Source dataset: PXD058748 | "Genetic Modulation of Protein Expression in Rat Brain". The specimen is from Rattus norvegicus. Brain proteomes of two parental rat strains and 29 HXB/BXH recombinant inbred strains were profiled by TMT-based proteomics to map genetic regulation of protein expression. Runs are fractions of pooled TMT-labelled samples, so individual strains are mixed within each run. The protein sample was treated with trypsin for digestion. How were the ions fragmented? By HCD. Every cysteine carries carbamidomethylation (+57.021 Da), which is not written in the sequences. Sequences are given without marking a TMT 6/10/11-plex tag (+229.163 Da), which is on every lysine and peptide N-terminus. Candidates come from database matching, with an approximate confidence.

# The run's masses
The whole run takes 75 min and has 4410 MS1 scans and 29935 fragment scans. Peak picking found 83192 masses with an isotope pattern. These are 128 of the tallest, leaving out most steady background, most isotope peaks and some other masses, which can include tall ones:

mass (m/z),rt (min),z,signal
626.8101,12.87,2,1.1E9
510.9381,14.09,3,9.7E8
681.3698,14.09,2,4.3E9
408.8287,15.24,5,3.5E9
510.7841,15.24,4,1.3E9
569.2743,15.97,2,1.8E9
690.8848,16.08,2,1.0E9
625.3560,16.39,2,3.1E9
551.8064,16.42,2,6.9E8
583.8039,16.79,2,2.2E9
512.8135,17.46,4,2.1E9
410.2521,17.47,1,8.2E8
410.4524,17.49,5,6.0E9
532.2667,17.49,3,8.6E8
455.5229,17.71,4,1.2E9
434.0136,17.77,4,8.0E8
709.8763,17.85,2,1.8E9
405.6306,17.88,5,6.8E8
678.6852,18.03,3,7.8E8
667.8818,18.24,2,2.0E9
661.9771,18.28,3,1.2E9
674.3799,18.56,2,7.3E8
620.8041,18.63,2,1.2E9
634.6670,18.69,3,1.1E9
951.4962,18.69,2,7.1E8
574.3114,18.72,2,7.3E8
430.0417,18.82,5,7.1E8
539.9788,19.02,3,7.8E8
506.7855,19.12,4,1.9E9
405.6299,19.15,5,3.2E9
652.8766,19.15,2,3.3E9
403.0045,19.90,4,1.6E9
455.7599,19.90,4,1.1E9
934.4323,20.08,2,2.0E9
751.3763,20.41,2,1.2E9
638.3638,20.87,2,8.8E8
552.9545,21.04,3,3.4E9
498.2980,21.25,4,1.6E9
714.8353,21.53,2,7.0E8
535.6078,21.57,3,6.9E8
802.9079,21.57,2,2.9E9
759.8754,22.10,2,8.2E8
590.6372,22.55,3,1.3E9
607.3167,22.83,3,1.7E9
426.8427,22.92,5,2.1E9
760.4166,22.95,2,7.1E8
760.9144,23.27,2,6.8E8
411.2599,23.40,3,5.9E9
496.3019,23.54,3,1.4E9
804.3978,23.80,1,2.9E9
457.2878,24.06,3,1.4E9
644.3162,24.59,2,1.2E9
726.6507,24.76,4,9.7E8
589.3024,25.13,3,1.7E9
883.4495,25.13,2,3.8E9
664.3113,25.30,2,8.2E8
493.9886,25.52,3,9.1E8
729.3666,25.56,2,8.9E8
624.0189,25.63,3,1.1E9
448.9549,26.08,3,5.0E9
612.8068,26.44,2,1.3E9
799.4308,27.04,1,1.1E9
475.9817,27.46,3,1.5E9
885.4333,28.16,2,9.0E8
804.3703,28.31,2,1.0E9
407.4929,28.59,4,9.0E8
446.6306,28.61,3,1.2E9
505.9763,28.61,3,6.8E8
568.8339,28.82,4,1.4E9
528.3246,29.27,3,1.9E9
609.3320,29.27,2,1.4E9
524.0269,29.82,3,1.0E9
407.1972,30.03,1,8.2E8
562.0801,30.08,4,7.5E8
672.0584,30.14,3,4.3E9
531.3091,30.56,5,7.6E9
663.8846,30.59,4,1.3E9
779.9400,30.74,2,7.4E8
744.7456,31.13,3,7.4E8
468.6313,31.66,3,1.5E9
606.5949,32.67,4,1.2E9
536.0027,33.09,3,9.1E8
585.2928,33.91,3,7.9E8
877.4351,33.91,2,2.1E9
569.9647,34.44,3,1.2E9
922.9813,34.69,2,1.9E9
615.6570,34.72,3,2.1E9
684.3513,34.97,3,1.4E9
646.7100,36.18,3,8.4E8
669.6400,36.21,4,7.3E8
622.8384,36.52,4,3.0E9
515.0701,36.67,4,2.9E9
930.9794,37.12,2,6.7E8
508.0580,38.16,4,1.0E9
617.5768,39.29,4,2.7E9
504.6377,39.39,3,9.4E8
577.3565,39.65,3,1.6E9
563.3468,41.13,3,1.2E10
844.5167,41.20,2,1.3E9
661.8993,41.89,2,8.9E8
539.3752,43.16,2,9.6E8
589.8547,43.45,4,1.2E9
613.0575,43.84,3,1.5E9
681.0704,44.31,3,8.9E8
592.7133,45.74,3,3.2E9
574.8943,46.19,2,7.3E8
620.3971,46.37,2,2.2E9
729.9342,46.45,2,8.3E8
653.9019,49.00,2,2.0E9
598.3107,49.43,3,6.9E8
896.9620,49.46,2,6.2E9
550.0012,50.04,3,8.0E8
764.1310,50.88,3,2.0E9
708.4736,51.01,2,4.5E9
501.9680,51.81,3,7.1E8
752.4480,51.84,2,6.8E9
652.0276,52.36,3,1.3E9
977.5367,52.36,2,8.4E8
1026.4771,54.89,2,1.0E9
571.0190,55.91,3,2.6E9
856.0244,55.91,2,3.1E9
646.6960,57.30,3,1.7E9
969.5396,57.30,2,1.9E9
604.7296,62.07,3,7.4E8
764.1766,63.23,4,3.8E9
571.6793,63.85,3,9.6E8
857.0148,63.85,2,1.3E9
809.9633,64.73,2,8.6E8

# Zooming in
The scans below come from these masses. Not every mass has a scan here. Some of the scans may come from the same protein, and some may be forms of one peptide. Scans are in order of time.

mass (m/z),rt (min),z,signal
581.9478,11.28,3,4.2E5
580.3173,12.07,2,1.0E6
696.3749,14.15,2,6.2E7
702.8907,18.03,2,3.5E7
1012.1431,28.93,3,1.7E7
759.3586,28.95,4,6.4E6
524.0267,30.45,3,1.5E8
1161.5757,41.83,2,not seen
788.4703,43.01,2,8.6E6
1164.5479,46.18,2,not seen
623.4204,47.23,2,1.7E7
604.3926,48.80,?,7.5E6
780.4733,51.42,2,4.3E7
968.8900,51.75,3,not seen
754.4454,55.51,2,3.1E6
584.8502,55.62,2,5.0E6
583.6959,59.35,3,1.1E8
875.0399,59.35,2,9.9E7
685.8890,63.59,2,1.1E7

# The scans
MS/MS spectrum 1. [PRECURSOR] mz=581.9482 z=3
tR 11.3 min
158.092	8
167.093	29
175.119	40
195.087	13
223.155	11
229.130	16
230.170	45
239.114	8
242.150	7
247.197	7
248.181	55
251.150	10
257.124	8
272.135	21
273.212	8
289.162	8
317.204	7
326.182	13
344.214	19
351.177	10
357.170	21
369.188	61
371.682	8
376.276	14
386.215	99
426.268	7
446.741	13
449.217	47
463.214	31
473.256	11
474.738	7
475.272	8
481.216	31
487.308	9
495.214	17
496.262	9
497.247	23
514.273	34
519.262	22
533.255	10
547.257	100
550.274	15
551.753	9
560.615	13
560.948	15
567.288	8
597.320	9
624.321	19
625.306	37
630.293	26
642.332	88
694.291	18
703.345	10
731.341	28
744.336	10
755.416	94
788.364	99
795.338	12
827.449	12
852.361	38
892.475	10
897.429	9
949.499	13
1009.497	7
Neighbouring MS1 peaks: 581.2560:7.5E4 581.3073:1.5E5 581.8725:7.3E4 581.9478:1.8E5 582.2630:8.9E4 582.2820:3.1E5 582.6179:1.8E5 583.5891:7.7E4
Interpreted peaks: [(158.092, "y1-NH3"), (167.093, "GH-CO internal"), (175.119, "y1"), (195.087, "GH internal"), (223.155, "HI-CO internal"), (229.130, "QQ-CO internal"), (230.170, "tag ion"), (242.150, "IQ internal"), (251.150, "HI internal"), (257.124, "QQ internal"), (272.135, "y3-NH3"), (289.162, "y3"), (317.204, "a1"), (369.188, "y4-NH3"), (386.215, "y4"), (446.741, "y8^2+"), (495.214, "b7^2+"), (497.247, "y5-NH3"), (514.273, "y5"), (519.262, "a3"), (547.257, "b3"), (551.753, "b8^2+"), (560.615, "precursor-CH4SO^3+"), (560.948, "precursor-CH4SO^3+ 13C"), (625.306, "y6-NH3"), (630.293, "b4-CH4SO"), (642.332, "y6"), (694.291, "b4"), (731.341, "b5-CH4SO"), (755.416, "y7"), (788.364, "b6-CH4SO"), (795.338, "b5"), (852.361, "b6"), (892.475, "y8"), (949.499, "y9")]
Ranked matches:
#1 DSDM(+15.99)TGHIQQPGGR - near certain, 99%
Source protein: Solute carrier family 7 (Cationic amino acid transporter, y+ system), member 10, isoform CRA_a (Slc7a10, A6JAA4)

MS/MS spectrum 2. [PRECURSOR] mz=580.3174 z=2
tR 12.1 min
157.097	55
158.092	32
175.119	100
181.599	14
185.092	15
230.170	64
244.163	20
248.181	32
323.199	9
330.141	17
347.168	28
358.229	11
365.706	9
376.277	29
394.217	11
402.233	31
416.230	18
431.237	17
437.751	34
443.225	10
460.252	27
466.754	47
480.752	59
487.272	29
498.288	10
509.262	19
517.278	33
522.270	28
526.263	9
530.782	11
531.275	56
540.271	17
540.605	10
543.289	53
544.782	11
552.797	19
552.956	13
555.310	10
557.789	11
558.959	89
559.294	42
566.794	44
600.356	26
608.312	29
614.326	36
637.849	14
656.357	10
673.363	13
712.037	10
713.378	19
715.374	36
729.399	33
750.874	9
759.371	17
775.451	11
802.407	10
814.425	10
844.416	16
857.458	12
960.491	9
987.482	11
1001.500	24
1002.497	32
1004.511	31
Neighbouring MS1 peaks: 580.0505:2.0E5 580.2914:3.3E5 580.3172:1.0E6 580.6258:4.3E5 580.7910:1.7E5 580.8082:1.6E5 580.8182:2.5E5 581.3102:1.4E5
Interpreted peaks: [(158.092, "y1-NH3"), (175.119, "y1"), (230.170, "tag ion"), (358.229, "b1"), (431.237, "y3"), (487.272, "b2"), (600.356, "b3"), (673.363, "y5"), (729.399, "b4"), (802.407, "y6"), (857.458, "b5")]
Ranked matches:
#1 QELEQQR - very likely, 95%
Source protein: Histone deacetylase (Hdac5, A0A8I6G4R8)

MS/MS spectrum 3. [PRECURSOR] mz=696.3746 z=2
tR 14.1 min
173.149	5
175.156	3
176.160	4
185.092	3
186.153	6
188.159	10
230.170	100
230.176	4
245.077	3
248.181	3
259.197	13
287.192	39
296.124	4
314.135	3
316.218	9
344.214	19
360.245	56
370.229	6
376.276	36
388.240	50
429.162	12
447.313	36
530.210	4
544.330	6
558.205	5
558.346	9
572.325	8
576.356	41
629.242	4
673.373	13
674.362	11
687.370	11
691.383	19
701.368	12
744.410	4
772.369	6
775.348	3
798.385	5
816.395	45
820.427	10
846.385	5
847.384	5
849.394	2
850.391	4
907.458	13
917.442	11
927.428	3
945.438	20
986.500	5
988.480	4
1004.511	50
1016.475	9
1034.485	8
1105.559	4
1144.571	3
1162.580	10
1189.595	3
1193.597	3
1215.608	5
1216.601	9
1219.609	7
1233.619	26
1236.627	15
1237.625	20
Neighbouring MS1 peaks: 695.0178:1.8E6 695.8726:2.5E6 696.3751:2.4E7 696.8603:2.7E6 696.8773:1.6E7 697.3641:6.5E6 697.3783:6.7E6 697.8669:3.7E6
Interpreted peaks: [(185.092, "PS internal"), (230.170, "tag ion"), (245.077, "ED internal"), (259.197, "a1"), (287.192, "b1"), (296.124, "PSE-H2O internal"), (314.135, "PSE internal"), (360.245, "a2"), (370.229, "b2-H2O"), (376.276, "y1"), (388.240, "b2"), (429.162, "PSED internal"), (447.313, "y2"), (544.330, "a4"), (558.205, "PSEDE internal"), (558.346, "y3-H2O"), (572.325, "b4"), (576.356, "y3"), (629.242, "PSEDEA internal"), (673.373, "y4-H2O"), (674.362, "y4-NH3"), (687.370, "precursor-H2O^2+"), (691.383, "y4"), (701.368, "b5"), (798.385, "b6-H2O"), (816.395, "b6"), (820.427, "y5"), (907.458, "y6"), (917.442, "a7"), (927.428, "b7-H2O"), (945.438, "b7"), (986.500, "y7-H2O"), (988.480, "a8"), (1004.511, "y7"), (1016.475, "b8"), (1105.559, "y8")]
Ranked matches:
#1 GTPSEDEAK - near certain, 99%
Source protein: Synapsin-3 (Syn3, O70441)

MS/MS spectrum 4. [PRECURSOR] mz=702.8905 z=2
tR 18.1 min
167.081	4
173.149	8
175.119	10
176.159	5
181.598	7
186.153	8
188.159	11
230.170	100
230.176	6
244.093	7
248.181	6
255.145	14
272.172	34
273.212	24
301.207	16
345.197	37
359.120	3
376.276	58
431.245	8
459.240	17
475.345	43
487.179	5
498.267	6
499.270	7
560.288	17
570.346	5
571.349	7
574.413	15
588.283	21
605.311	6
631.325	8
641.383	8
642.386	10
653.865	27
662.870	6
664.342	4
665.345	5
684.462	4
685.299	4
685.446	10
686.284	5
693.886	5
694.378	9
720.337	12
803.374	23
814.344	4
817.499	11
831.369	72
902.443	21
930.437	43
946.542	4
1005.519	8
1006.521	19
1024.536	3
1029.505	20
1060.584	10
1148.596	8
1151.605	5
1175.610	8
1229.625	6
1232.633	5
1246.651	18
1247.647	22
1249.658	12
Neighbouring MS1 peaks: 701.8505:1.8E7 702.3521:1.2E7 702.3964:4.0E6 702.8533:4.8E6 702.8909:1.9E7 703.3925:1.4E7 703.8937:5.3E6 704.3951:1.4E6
Interpreted peaks: [(230.170, "tag ion"), (244.093, "NE internal"), (345.197, "b1"), (359.120, "NED internal"), (376.276, "y1"), (431.245, "a2"), (459.240, "b2"), (475.345, "y2"), (487.179, "NEDQ internal"), (560.288, "a3"), (574.413, "y3"), (588.283, "b3"), (684.462, "y4-H2O"), (685.299, "b4-H2O"), (685.446, "y4-NH3"), (686.284, "b4-NH3"), (693.886, "precursor-H2O^2+"), (694.378, "precursor-NH3^2+"), (803.374, "a5"), (814.344, "b5-NH3"), (817.499, "y5"), (831.369, "b5"), (902.443, "a6"), (930.437, "b6"), (946.542, "y6"), (1029.505, "b7"), (1060.584, "y7")]
Ranked matches:
#1 DNEDQVVK - near certain, 99%
Source protein: 2-hydroxyacyl-CoA lyase 2 (Ilvbl, A6K931)

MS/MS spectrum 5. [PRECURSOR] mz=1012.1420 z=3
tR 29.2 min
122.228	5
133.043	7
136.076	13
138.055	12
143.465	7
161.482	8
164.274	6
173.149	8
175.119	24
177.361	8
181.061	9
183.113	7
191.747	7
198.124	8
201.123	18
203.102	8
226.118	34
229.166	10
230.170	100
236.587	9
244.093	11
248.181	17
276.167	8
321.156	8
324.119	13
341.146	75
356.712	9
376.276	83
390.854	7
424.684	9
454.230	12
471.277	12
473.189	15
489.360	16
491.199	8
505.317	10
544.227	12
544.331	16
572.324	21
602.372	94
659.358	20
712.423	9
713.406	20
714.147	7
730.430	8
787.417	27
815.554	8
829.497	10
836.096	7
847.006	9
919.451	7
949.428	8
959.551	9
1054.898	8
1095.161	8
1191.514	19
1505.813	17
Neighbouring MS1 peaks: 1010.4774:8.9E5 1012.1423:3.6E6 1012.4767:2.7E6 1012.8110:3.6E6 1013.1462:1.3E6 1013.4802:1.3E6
Interpreted peaks: [(133.043, "immonium C(cam)"), (230.170, "tag ion"), (341.146, "PQD internal"), (356.712, "y4-H2O^2+"), (376.276, "y1"), (454.230, "PQDL internal"), (471.277, "b3"), (505.317, "y2"), (544.331, "a4"), (572.324, "b4"), (602.372, "y3"), (659.358, "b5"), (712.423, "y4-H2O"), (713.406, "y4-NH3"), (730.430, "y4"), (787.417, "b6"), (829.497, "y5"), (1191.514, "b9")]
Ranked matches:
#1 PSGTSQCEDGSAGCPQDLEVQPEK - very likely, 90%
Source protein: Cystathionine beta-synthase (Cbs, P32232)

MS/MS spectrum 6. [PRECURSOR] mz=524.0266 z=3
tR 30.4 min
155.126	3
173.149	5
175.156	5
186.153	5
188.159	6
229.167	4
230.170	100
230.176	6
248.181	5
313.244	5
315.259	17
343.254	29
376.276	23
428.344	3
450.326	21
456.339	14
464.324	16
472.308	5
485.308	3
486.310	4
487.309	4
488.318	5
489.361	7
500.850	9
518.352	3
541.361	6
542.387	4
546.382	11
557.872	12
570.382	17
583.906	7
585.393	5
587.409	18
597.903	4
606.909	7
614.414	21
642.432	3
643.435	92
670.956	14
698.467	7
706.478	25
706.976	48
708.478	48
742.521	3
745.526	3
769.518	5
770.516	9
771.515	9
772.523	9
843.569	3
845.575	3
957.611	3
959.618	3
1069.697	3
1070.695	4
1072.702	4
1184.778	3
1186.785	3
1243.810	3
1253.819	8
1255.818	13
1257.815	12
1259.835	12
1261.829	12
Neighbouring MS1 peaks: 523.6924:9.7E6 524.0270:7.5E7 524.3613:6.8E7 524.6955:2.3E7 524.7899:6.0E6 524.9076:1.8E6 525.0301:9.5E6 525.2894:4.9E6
Interpreted peaks: [(230.170, "tag ion"), (315.259, "a1"), (343.254, "b1"), (376.276, "y1"), (428.344, "a2"), (456.339, "b2"), (464.324, "b4^2+"), (489.361, "y2"), (500.850, "y5^2+"), (518.352, "precursor-NH3^3+"), (541.361, "b6^2+"), (542.387, "a3"), (546.382, "y3"), (557.872, "y6^2+"), (570.382, "b3"), (585.393, "LNK internal"), (597.903, "b7^2+"), (614.414, "y7^2+"), (643.435, "y4")]
Ranked matches:
#1 LLNKPGLK - toss-up, 50%
#2 ILNKPGLK - toss-up, 50%
Mass alone cannot separate the I and L versions.
Source protein: Aldo-keto reductase family 1 member B7 (Akr1b7, Q5RJP0) (or a close relative)

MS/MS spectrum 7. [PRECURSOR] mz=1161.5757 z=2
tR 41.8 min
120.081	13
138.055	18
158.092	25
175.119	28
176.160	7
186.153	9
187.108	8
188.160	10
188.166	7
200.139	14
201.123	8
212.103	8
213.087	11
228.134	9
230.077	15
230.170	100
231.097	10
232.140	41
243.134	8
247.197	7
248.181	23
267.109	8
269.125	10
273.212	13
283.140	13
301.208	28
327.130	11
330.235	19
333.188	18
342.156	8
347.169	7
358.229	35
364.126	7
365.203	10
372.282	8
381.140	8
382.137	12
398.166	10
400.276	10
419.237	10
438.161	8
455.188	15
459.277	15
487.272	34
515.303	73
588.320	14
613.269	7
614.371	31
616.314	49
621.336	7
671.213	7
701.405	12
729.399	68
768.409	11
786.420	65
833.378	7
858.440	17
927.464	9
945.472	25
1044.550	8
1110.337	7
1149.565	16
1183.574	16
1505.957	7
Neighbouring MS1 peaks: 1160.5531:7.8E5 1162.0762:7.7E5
Interpreted peaks: [(120.081, "immonium F"), (158.092, "y1-NH3"), (175.119, "y1"), (228.134, "AGV internal"), (230.170, "tag ion"), (330.235, "a1"), (333.188, "y3"), (358.229, "b1"), (459.277, "a2"), (487.272, "b2"), (588.320, "a3"), (616.314, "b3"), (701.405, "a4"), (729.399, "b4"), (858.440, "b5"), (927.464, "b6-H2O"), (945.472, "b6"), (1044.550, "b7"), (1149.565, "y12")]
Ranked matches:
#1 QEELESVEAGVQGGAFEGTR - near certain, 99%
Source protein: EH domain-containing protein 2 (Ehd2, Q4V8H8)

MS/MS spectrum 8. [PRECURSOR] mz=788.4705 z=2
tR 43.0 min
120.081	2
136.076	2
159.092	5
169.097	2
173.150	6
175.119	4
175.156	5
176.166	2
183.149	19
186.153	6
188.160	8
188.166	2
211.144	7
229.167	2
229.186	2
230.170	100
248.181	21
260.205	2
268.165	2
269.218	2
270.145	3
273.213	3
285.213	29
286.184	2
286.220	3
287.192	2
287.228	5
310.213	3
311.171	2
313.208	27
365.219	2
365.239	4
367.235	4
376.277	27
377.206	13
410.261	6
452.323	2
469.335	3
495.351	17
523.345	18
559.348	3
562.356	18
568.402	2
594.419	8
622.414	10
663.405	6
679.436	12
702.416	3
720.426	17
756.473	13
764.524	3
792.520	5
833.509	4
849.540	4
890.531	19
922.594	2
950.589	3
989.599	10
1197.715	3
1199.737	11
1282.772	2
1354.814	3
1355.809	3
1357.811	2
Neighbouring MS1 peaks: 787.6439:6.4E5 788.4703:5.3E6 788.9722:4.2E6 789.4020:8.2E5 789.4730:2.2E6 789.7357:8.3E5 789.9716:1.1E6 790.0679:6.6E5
Interpreted peaks: [(159.092, "immonium W"), (230.170, "tag ion"), (310.213, "PLV internal"), (367.235, "PLVG internal"), (376.277, "y1"), (377.206, "b1"), (410.261, "b2-CH4SO"), (523.345, "b3-CH4SO"), (559.348, "a3"), (562.356, "y2"), (622.414, "b4-CH4SO"), (663.405, "y3"), (679.436, "b5-CH4SO"), (702.416, "y4-H2O"), (720.426, "y4"), (756.473, "precursor-CH4SO^2+"), (792.520, "b6-CH4SO"), (833.509, "y5"), (849.540, "b7-CH4SO"), (890.531, "y6"), (950.589, "b8-CH4SO"), (989.599, "y7"), (1199.737, "y9")]
Ranked matches:
#1 M(+15.99)PLVGLGTWK - toss-up, 50%
#2 M(+15.99)PIVGLGTWK - toss-up, 50%
Mass alone cannot separate the I and L versions.
Source protein: Aldo-keto reductase family 1 member B7 (Akr1b7, Q5RJP0)

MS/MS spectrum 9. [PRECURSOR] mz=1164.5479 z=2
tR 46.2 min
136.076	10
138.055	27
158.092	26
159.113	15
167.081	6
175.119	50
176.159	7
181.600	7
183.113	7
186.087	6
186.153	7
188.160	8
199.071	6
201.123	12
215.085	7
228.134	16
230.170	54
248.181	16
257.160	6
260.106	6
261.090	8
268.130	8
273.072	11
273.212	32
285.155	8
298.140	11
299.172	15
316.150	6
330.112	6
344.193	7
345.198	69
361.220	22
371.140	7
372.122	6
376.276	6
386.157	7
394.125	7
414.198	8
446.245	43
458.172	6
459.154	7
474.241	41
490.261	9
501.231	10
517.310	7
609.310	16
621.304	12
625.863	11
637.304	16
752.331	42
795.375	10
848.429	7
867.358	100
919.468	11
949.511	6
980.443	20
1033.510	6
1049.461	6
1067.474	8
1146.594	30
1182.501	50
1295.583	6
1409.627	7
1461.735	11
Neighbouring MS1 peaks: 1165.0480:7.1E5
Interpreted peaks: [(136.076, "immonium Y"), (158.092, "y1-NH3"), (175.119, "y1"), (183.113, "LS-H2O internal"), (186.087, "NA internal"), (201.123, "LS internal"), (228.134, "LN internal"), (230.170, "tag ion"), (257.160, "y2-NH3"), (260.106, "QM internal"), (261.090, "ME internal"), (285.155, "NAV internal"), (298.140, "DLS-H2O internal"), (299.172, "LNA internal"), (316.150, "DLS internal"), (344.193, "y3-NH3"), (345.198, "b1"), (361.220, "y3"), (394.125, "YDD internal"), (414.198, "DLNA internal"), (446.245, "a2"), (474.241, "b2"), (490.261, "y4"), (609.310, "a3"), (621.304, "y5"), (637.304, "b3"), (752.331, "b4"), (848.429, "y7"), (867.358, "b5"), (919.468, "y8"), (980.443, "b6"), (1033.510, "y9"), (1049.461, "b7-H2O"), (1067.474, "b7"), (1146.594, "y10"), (1182.501, "b8"), (1295.583, "b9"), (1409.627, "b10"), (1461.735, "y13")]
Ranked matches:
#1 DEYDDLSDLNAVQMESVR - near certain, 99%
Source protein: Membrane-associated progesterone receptor component 2 (Pgrmc2, Q5XIU9)

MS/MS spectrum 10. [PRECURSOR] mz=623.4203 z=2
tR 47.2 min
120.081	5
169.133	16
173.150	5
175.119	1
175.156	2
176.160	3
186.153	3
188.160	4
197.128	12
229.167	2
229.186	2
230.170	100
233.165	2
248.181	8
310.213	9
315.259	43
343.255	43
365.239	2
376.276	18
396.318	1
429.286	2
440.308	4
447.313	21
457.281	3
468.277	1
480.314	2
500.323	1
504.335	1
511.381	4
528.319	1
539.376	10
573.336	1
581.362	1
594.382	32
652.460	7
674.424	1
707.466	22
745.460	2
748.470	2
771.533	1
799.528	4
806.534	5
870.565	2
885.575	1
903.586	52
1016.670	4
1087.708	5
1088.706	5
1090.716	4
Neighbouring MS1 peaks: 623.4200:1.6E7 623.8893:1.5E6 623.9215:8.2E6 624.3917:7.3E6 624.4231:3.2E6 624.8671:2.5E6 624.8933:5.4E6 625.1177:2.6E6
Interpreted peaks: [(120.081, "immonium F"), (169.133, "PV-CO internal"), (197.128, "PV internal"), (230.170, "tag ion"), (310.213, "PVI internal"), (315.259, "a1"), (343.255, "b1"), (376.276, "y1"), (440.308, "b2"), (447.313, "y2"), (457.281, "PVIF internal"), (511.381, "a3"), (528.319, "PVIFA internal"), (539.376, "b3"), (594.382, "y3"), (652.460, "b4"), (707.466, "y4"), (771.533, "a5"), (799.528, "b5"), (806.534, "y5"), (870.565, "b6"), (903.586, "y6")]
Ranked matches:
#1 LPVIFAK - near certain, 99%
Source protein: EH domain-containing protein 2 (Ehd2, Q4V8H8)

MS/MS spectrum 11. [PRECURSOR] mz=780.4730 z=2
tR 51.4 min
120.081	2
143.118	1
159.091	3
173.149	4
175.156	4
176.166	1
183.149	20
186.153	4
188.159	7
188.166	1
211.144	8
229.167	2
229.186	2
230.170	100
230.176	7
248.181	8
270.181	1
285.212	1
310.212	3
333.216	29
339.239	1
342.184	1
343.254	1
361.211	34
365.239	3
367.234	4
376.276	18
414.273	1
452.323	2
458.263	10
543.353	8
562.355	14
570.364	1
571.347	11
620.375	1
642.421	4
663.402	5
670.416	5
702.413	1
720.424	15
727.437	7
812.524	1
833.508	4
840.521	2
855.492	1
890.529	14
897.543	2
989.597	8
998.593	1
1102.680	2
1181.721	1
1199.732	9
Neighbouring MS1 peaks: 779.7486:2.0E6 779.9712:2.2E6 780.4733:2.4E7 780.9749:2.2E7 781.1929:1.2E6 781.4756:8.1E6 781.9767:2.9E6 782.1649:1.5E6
Interpreted peaks: [(159.091, "immonium W"), (183.149, "PL-CO internal"), (211.144, "PL internal"), (230.170, "tag ion"), (270.181, "LVG internal"), (310.212, "PLV internal"), (333.216, "a1"), (361.211, "b1"), (367.234, "PLVG internal"), (376.276, "y1"), (458.263, "b2"), (543.353, "a3"), (562.355, "y2"), (571.347, "b3"), (642.421, "a4"), (663.402, "y3"), (670.416, "b4"), (702.413, "y4-H2O"), (720.424, "y4"), (727.437, "b5"), (812.524, "a6"), (833.508, "y5"), (840.521, "b6"), (890.529, "y6"), (897.543, "b7"), (989.597, "y7"), (998.593, "b8"), (1102.680, "y8"), (1181.721, "y9-H2O"), (1199.732, "y9")]
Ranked matches:
#1 MPLVGLGTWK - toss-up, 50%
#2 MPIVGLGTWK - toss-up, 50%
Mass alone cannot separate the I and L versions.
Source protein: Aldo-keto reductase family 1 member B7 (Akr1b7, Q5RJP0)

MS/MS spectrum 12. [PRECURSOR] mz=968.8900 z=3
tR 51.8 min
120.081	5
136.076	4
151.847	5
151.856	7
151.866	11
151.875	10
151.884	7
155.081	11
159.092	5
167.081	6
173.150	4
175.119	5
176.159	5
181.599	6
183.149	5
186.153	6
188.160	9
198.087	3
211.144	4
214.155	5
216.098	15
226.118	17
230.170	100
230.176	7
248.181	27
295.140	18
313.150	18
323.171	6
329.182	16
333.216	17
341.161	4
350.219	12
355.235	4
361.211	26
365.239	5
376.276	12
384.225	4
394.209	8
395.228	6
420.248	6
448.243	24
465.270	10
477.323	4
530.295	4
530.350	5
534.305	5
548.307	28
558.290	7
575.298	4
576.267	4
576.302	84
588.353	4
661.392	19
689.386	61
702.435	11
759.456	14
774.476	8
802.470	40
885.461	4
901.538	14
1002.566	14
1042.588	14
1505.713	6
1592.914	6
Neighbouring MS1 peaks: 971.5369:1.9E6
Interpreted peaks: [(155.081, "PG internal"), (159.092, "immonium W"), (183.149, "PL-CO internal"), (198.087, "SQ-H2O internal"), (211.144, "PL internal"), (216.098, "SQ internal"), (226.118, "PQ internal"), (230.170, "tag ion"), (313.150, "PGAS internal"), (329.182, "SQL internal"), (333.216, "a1"), (341.161, "PWG internal"), (355.235, "QLL internal"), (361.211, "b1"), (376.276, "y1"), (395.228, "PSPL internal"), (420.248, "a2"), (448.243, "b2"), (477.323, "y2"), (548.307, "a3"), (558.290, "b3-H2O"), (576.302, "b3"), (588.353, "y3-NH3"), (661.392, "a4"), (689.386, "b4"), (702.435, "y4"), (759.456, "y5"), (774.476, "a5"), (802.470, "b5"), (901.538, "b6"), (1002.566, "y17^2+"), (1042.588, "y7"), (1592.914, "y12")]
Ranked matches:
#1 MSQLLVPGASVPSPLRPWGPQTK - near certain, 99%
Source protein: Synapsin-3 (Syn3, O70441)

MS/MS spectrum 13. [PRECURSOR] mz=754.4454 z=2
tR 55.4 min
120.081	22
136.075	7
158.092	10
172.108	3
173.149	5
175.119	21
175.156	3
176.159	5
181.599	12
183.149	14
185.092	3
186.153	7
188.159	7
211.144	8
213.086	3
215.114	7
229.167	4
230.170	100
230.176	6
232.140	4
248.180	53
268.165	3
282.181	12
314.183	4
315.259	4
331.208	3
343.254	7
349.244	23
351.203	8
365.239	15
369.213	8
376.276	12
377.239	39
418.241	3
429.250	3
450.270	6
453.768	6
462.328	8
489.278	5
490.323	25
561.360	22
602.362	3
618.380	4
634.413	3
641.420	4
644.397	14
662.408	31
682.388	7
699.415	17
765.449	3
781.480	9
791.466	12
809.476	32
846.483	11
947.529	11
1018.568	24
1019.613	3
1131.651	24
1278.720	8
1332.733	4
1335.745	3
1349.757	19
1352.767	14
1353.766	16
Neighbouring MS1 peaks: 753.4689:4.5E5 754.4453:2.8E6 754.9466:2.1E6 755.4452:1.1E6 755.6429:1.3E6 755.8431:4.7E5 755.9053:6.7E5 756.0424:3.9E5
Interpreted peaks: [(120.081, "immonium F"), (158.092, "y1-NH3"), (175.119, "y1"), (183.149, "PL-CO internal"), (211.144, "PL internal"), (215.114, "y2-NH3"), (230.170, "tag ion"), (232.140, "y2"), (282.181, "PLA internal"), (314.183, "y3-NH3"), (331.208, "y3"), (349.244, "a1"), (369.213, "PLAS internal"), (377.239, "b1"), (418.241, "y4"), (429.250, "FPLA internal"), (462.328, "a2"), (489.278, "y5"), (490.323, "b2"), (561.360, "b3"), (602.362, "y6"), (634.413, "a4"), (644.397, "b4-H2O"), (662.408, "b4"), (682.388, "y7-NH3"), (699.415, "y7"), (781.480, "a5"), (791.466, "b5-H2O"), (809.476, "b5"), (846.483, "y8"), (947.529, "y9"), (1018.568, "y10"), (1019.613, "b7"), (1131.651, "y11")]
Ranked matches:
#1 FLATFPLASVGR - near certain, 99%
Source protein: protein-tyrosine-phosphatase (Ptpru, F1MAG7)

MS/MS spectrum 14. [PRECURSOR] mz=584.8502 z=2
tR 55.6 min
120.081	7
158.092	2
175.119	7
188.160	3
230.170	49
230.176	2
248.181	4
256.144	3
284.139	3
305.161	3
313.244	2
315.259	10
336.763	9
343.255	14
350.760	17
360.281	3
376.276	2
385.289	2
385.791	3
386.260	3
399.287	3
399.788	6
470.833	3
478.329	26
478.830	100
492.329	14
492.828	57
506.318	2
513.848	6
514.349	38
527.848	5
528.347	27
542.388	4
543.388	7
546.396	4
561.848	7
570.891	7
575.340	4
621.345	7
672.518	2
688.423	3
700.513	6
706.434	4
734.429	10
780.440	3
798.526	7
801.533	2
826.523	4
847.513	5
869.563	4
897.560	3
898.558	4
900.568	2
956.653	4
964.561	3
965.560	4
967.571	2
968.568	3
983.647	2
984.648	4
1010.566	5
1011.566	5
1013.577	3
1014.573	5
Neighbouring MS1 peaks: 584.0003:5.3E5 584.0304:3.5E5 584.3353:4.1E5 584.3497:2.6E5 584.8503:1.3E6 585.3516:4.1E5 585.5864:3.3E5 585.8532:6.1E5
Interpreted peaks: no assignments
Ranked matches: unknown

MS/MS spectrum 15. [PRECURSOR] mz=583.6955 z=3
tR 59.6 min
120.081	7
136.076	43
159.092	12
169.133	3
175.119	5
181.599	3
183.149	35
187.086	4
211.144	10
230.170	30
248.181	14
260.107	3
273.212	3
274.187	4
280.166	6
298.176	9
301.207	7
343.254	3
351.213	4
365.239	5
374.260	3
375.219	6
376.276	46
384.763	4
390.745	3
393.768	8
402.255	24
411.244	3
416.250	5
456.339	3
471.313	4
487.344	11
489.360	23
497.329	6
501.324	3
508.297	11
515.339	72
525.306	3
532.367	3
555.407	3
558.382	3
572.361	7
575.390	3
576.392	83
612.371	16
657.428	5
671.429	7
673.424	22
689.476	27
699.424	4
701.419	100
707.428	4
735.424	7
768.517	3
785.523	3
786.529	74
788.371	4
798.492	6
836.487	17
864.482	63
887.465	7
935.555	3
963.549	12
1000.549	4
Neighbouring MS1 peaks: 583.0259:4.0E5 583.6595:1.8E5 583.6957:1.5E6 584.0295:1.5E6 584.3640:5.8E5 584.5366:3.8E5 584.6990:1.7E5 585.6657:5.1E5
Interpreted peaks: [(136.076, "immonium Y"), (159.092, "immonium W"), (183.149, "PL-CO internal"), (211.144, "PL internal"), (230.170, "tag ion"), (273.212, "a1"), (280.166, "PLS-H2O internal"), (298.176, "PLS internal"), (301.207, "b1"), (374.260, "a2"), (376.276, "y1"), (384.763, "y5-H2O^2+"), (393.768, "y5^2+"), (402.255, "b2"), (487.344, "a3"), (489.360, "y2"), (497.329, "b3-H2O"), (515.339, "b3"), (558.382, "y3-H2O"), (576.392, "y3"), (673.424, "a4"), (689.476, "y4"), (701.419, "b4"), (768.517, "y5-H2O"), (786.529, "y5"), (836.487, "a5"), (864.482, "b5"), (935.555, "a6"), (963.549, "b6")]
Ranked matches:
#1 ATLWYVPLSLK - near certain, 99%
Source protein: Cytosolic acyl coenzyme A thioester hydrolase (Acot7, Q64559)

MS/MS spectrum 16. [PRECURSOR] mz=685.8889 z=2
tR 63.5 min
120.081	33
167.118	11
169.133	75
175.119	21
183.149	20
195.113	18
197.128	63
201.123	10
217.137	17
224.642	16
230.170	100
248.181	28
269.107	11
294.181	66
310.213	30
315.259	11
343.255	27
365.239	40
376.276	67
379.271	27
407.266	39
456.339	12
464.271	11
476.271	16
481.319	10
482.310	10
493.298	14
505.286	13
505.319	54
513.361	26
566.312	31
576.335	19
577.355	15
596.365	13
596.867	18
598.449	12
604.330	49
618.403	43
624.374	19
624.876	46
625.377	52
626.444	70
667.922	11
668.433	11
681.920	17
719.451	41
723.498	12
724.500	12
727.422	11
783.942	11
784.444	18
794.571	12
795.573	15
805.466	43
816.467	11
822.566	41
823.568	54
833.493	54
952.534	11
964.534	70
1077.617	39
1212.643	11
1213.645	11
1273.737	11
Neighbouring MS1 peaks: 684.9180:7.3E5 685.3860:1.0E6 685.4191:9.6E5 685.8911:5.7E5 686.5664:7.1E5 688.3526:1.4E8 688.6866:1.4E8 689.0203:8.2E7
Interpreted peaks: [(120.081, "immonium F"), (175.119, "y1"), (230.170, "tag ion"), (464.271, "b2"), (566.312, "y4"), (577.355, "b3"), (805.466, "b5"), (952.534, "b6")]
Ranked matches:
#1 SFLLDFMLR - toss-up, 60%
#2 SFILDFMLR - long shot, 30%
Mass alone cannot separate the I and L versions.
Source protein: Atlastin GTPase 2 (Atl2, A0ABK0L7Q4)

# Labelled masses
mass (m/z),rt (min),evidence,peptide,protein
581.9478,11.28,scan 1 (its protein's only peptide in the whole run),DSDM(+15.99)TGHIQQPGGR,Slc7a10 (rests on one peptide)
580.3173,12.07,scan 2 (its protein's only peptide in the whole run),QELEQQR,Hdac5 (rests on one peptide)
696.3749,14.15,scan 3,GTPSEDEAK,Syn3
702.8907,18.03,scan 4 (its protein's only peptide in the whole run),DNEDQVVK,Ilvbl (rests on one peptide)
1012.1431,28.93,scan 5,PSGTSQCEDGSAGCPQDLEVQPEK,Cbs
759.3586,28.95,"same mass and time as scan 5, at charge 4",PSGTSQCEDGSAGCPQDLEVQPEK,Cbs
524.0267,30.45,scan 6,LLNKPGLK (I or L uncertain),Akr1b7 (or a close relative)
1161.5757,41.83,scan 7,QEELESVEAGVQGGAFEGTR,Ehd2
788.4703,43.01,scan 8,M(+15.99)PLVGLGTWK (I or L uncertain),Akr1b7
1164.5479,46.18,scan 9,DEYDDLSDLNAVQMESVR,Pgrmc2
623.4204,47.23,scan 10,LPVIFAK,Ehd2
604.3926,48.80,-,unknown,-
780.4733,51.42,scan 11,MPLVGLGTWK (I or L uncertain),Akr1b7
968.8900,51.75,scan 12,MSQLLVPGASVPSPLRPWGPQTK,Syn3
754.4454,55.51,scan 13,FLATFPLASVGR,Ptpru
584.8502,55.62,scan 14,unknown,-
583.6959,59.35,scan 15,ATLWYVPLSLK,Acot7
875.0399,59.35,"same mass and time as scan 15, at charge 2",ATLWYVPLSLK,Acot7
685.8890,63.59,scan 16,SFLLDFMLR (I or L uncertain),Atl2

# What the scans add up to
- Scans 3 and 12: 2 peptides of Synapsin-3 (Syn3, O70441). These scans cover residues 392-414 and 554-562 of its 579 residues.
- Scans 6, 8 and 11: 2 peptides of Aldo-keto reductase family 1 member B7 (Akr1b7, Q5RJP0). These scans cover residues 13-22 and 170-177 of its 316 residues. 1 of the peptides could also come from a close relative.
- Scans 7 and 10: 2 peptides of EH domain-containing protein 2 (Ehd2, Q4V8H8). These scans cover residues 335-341 and 399-418 of its 543 residues.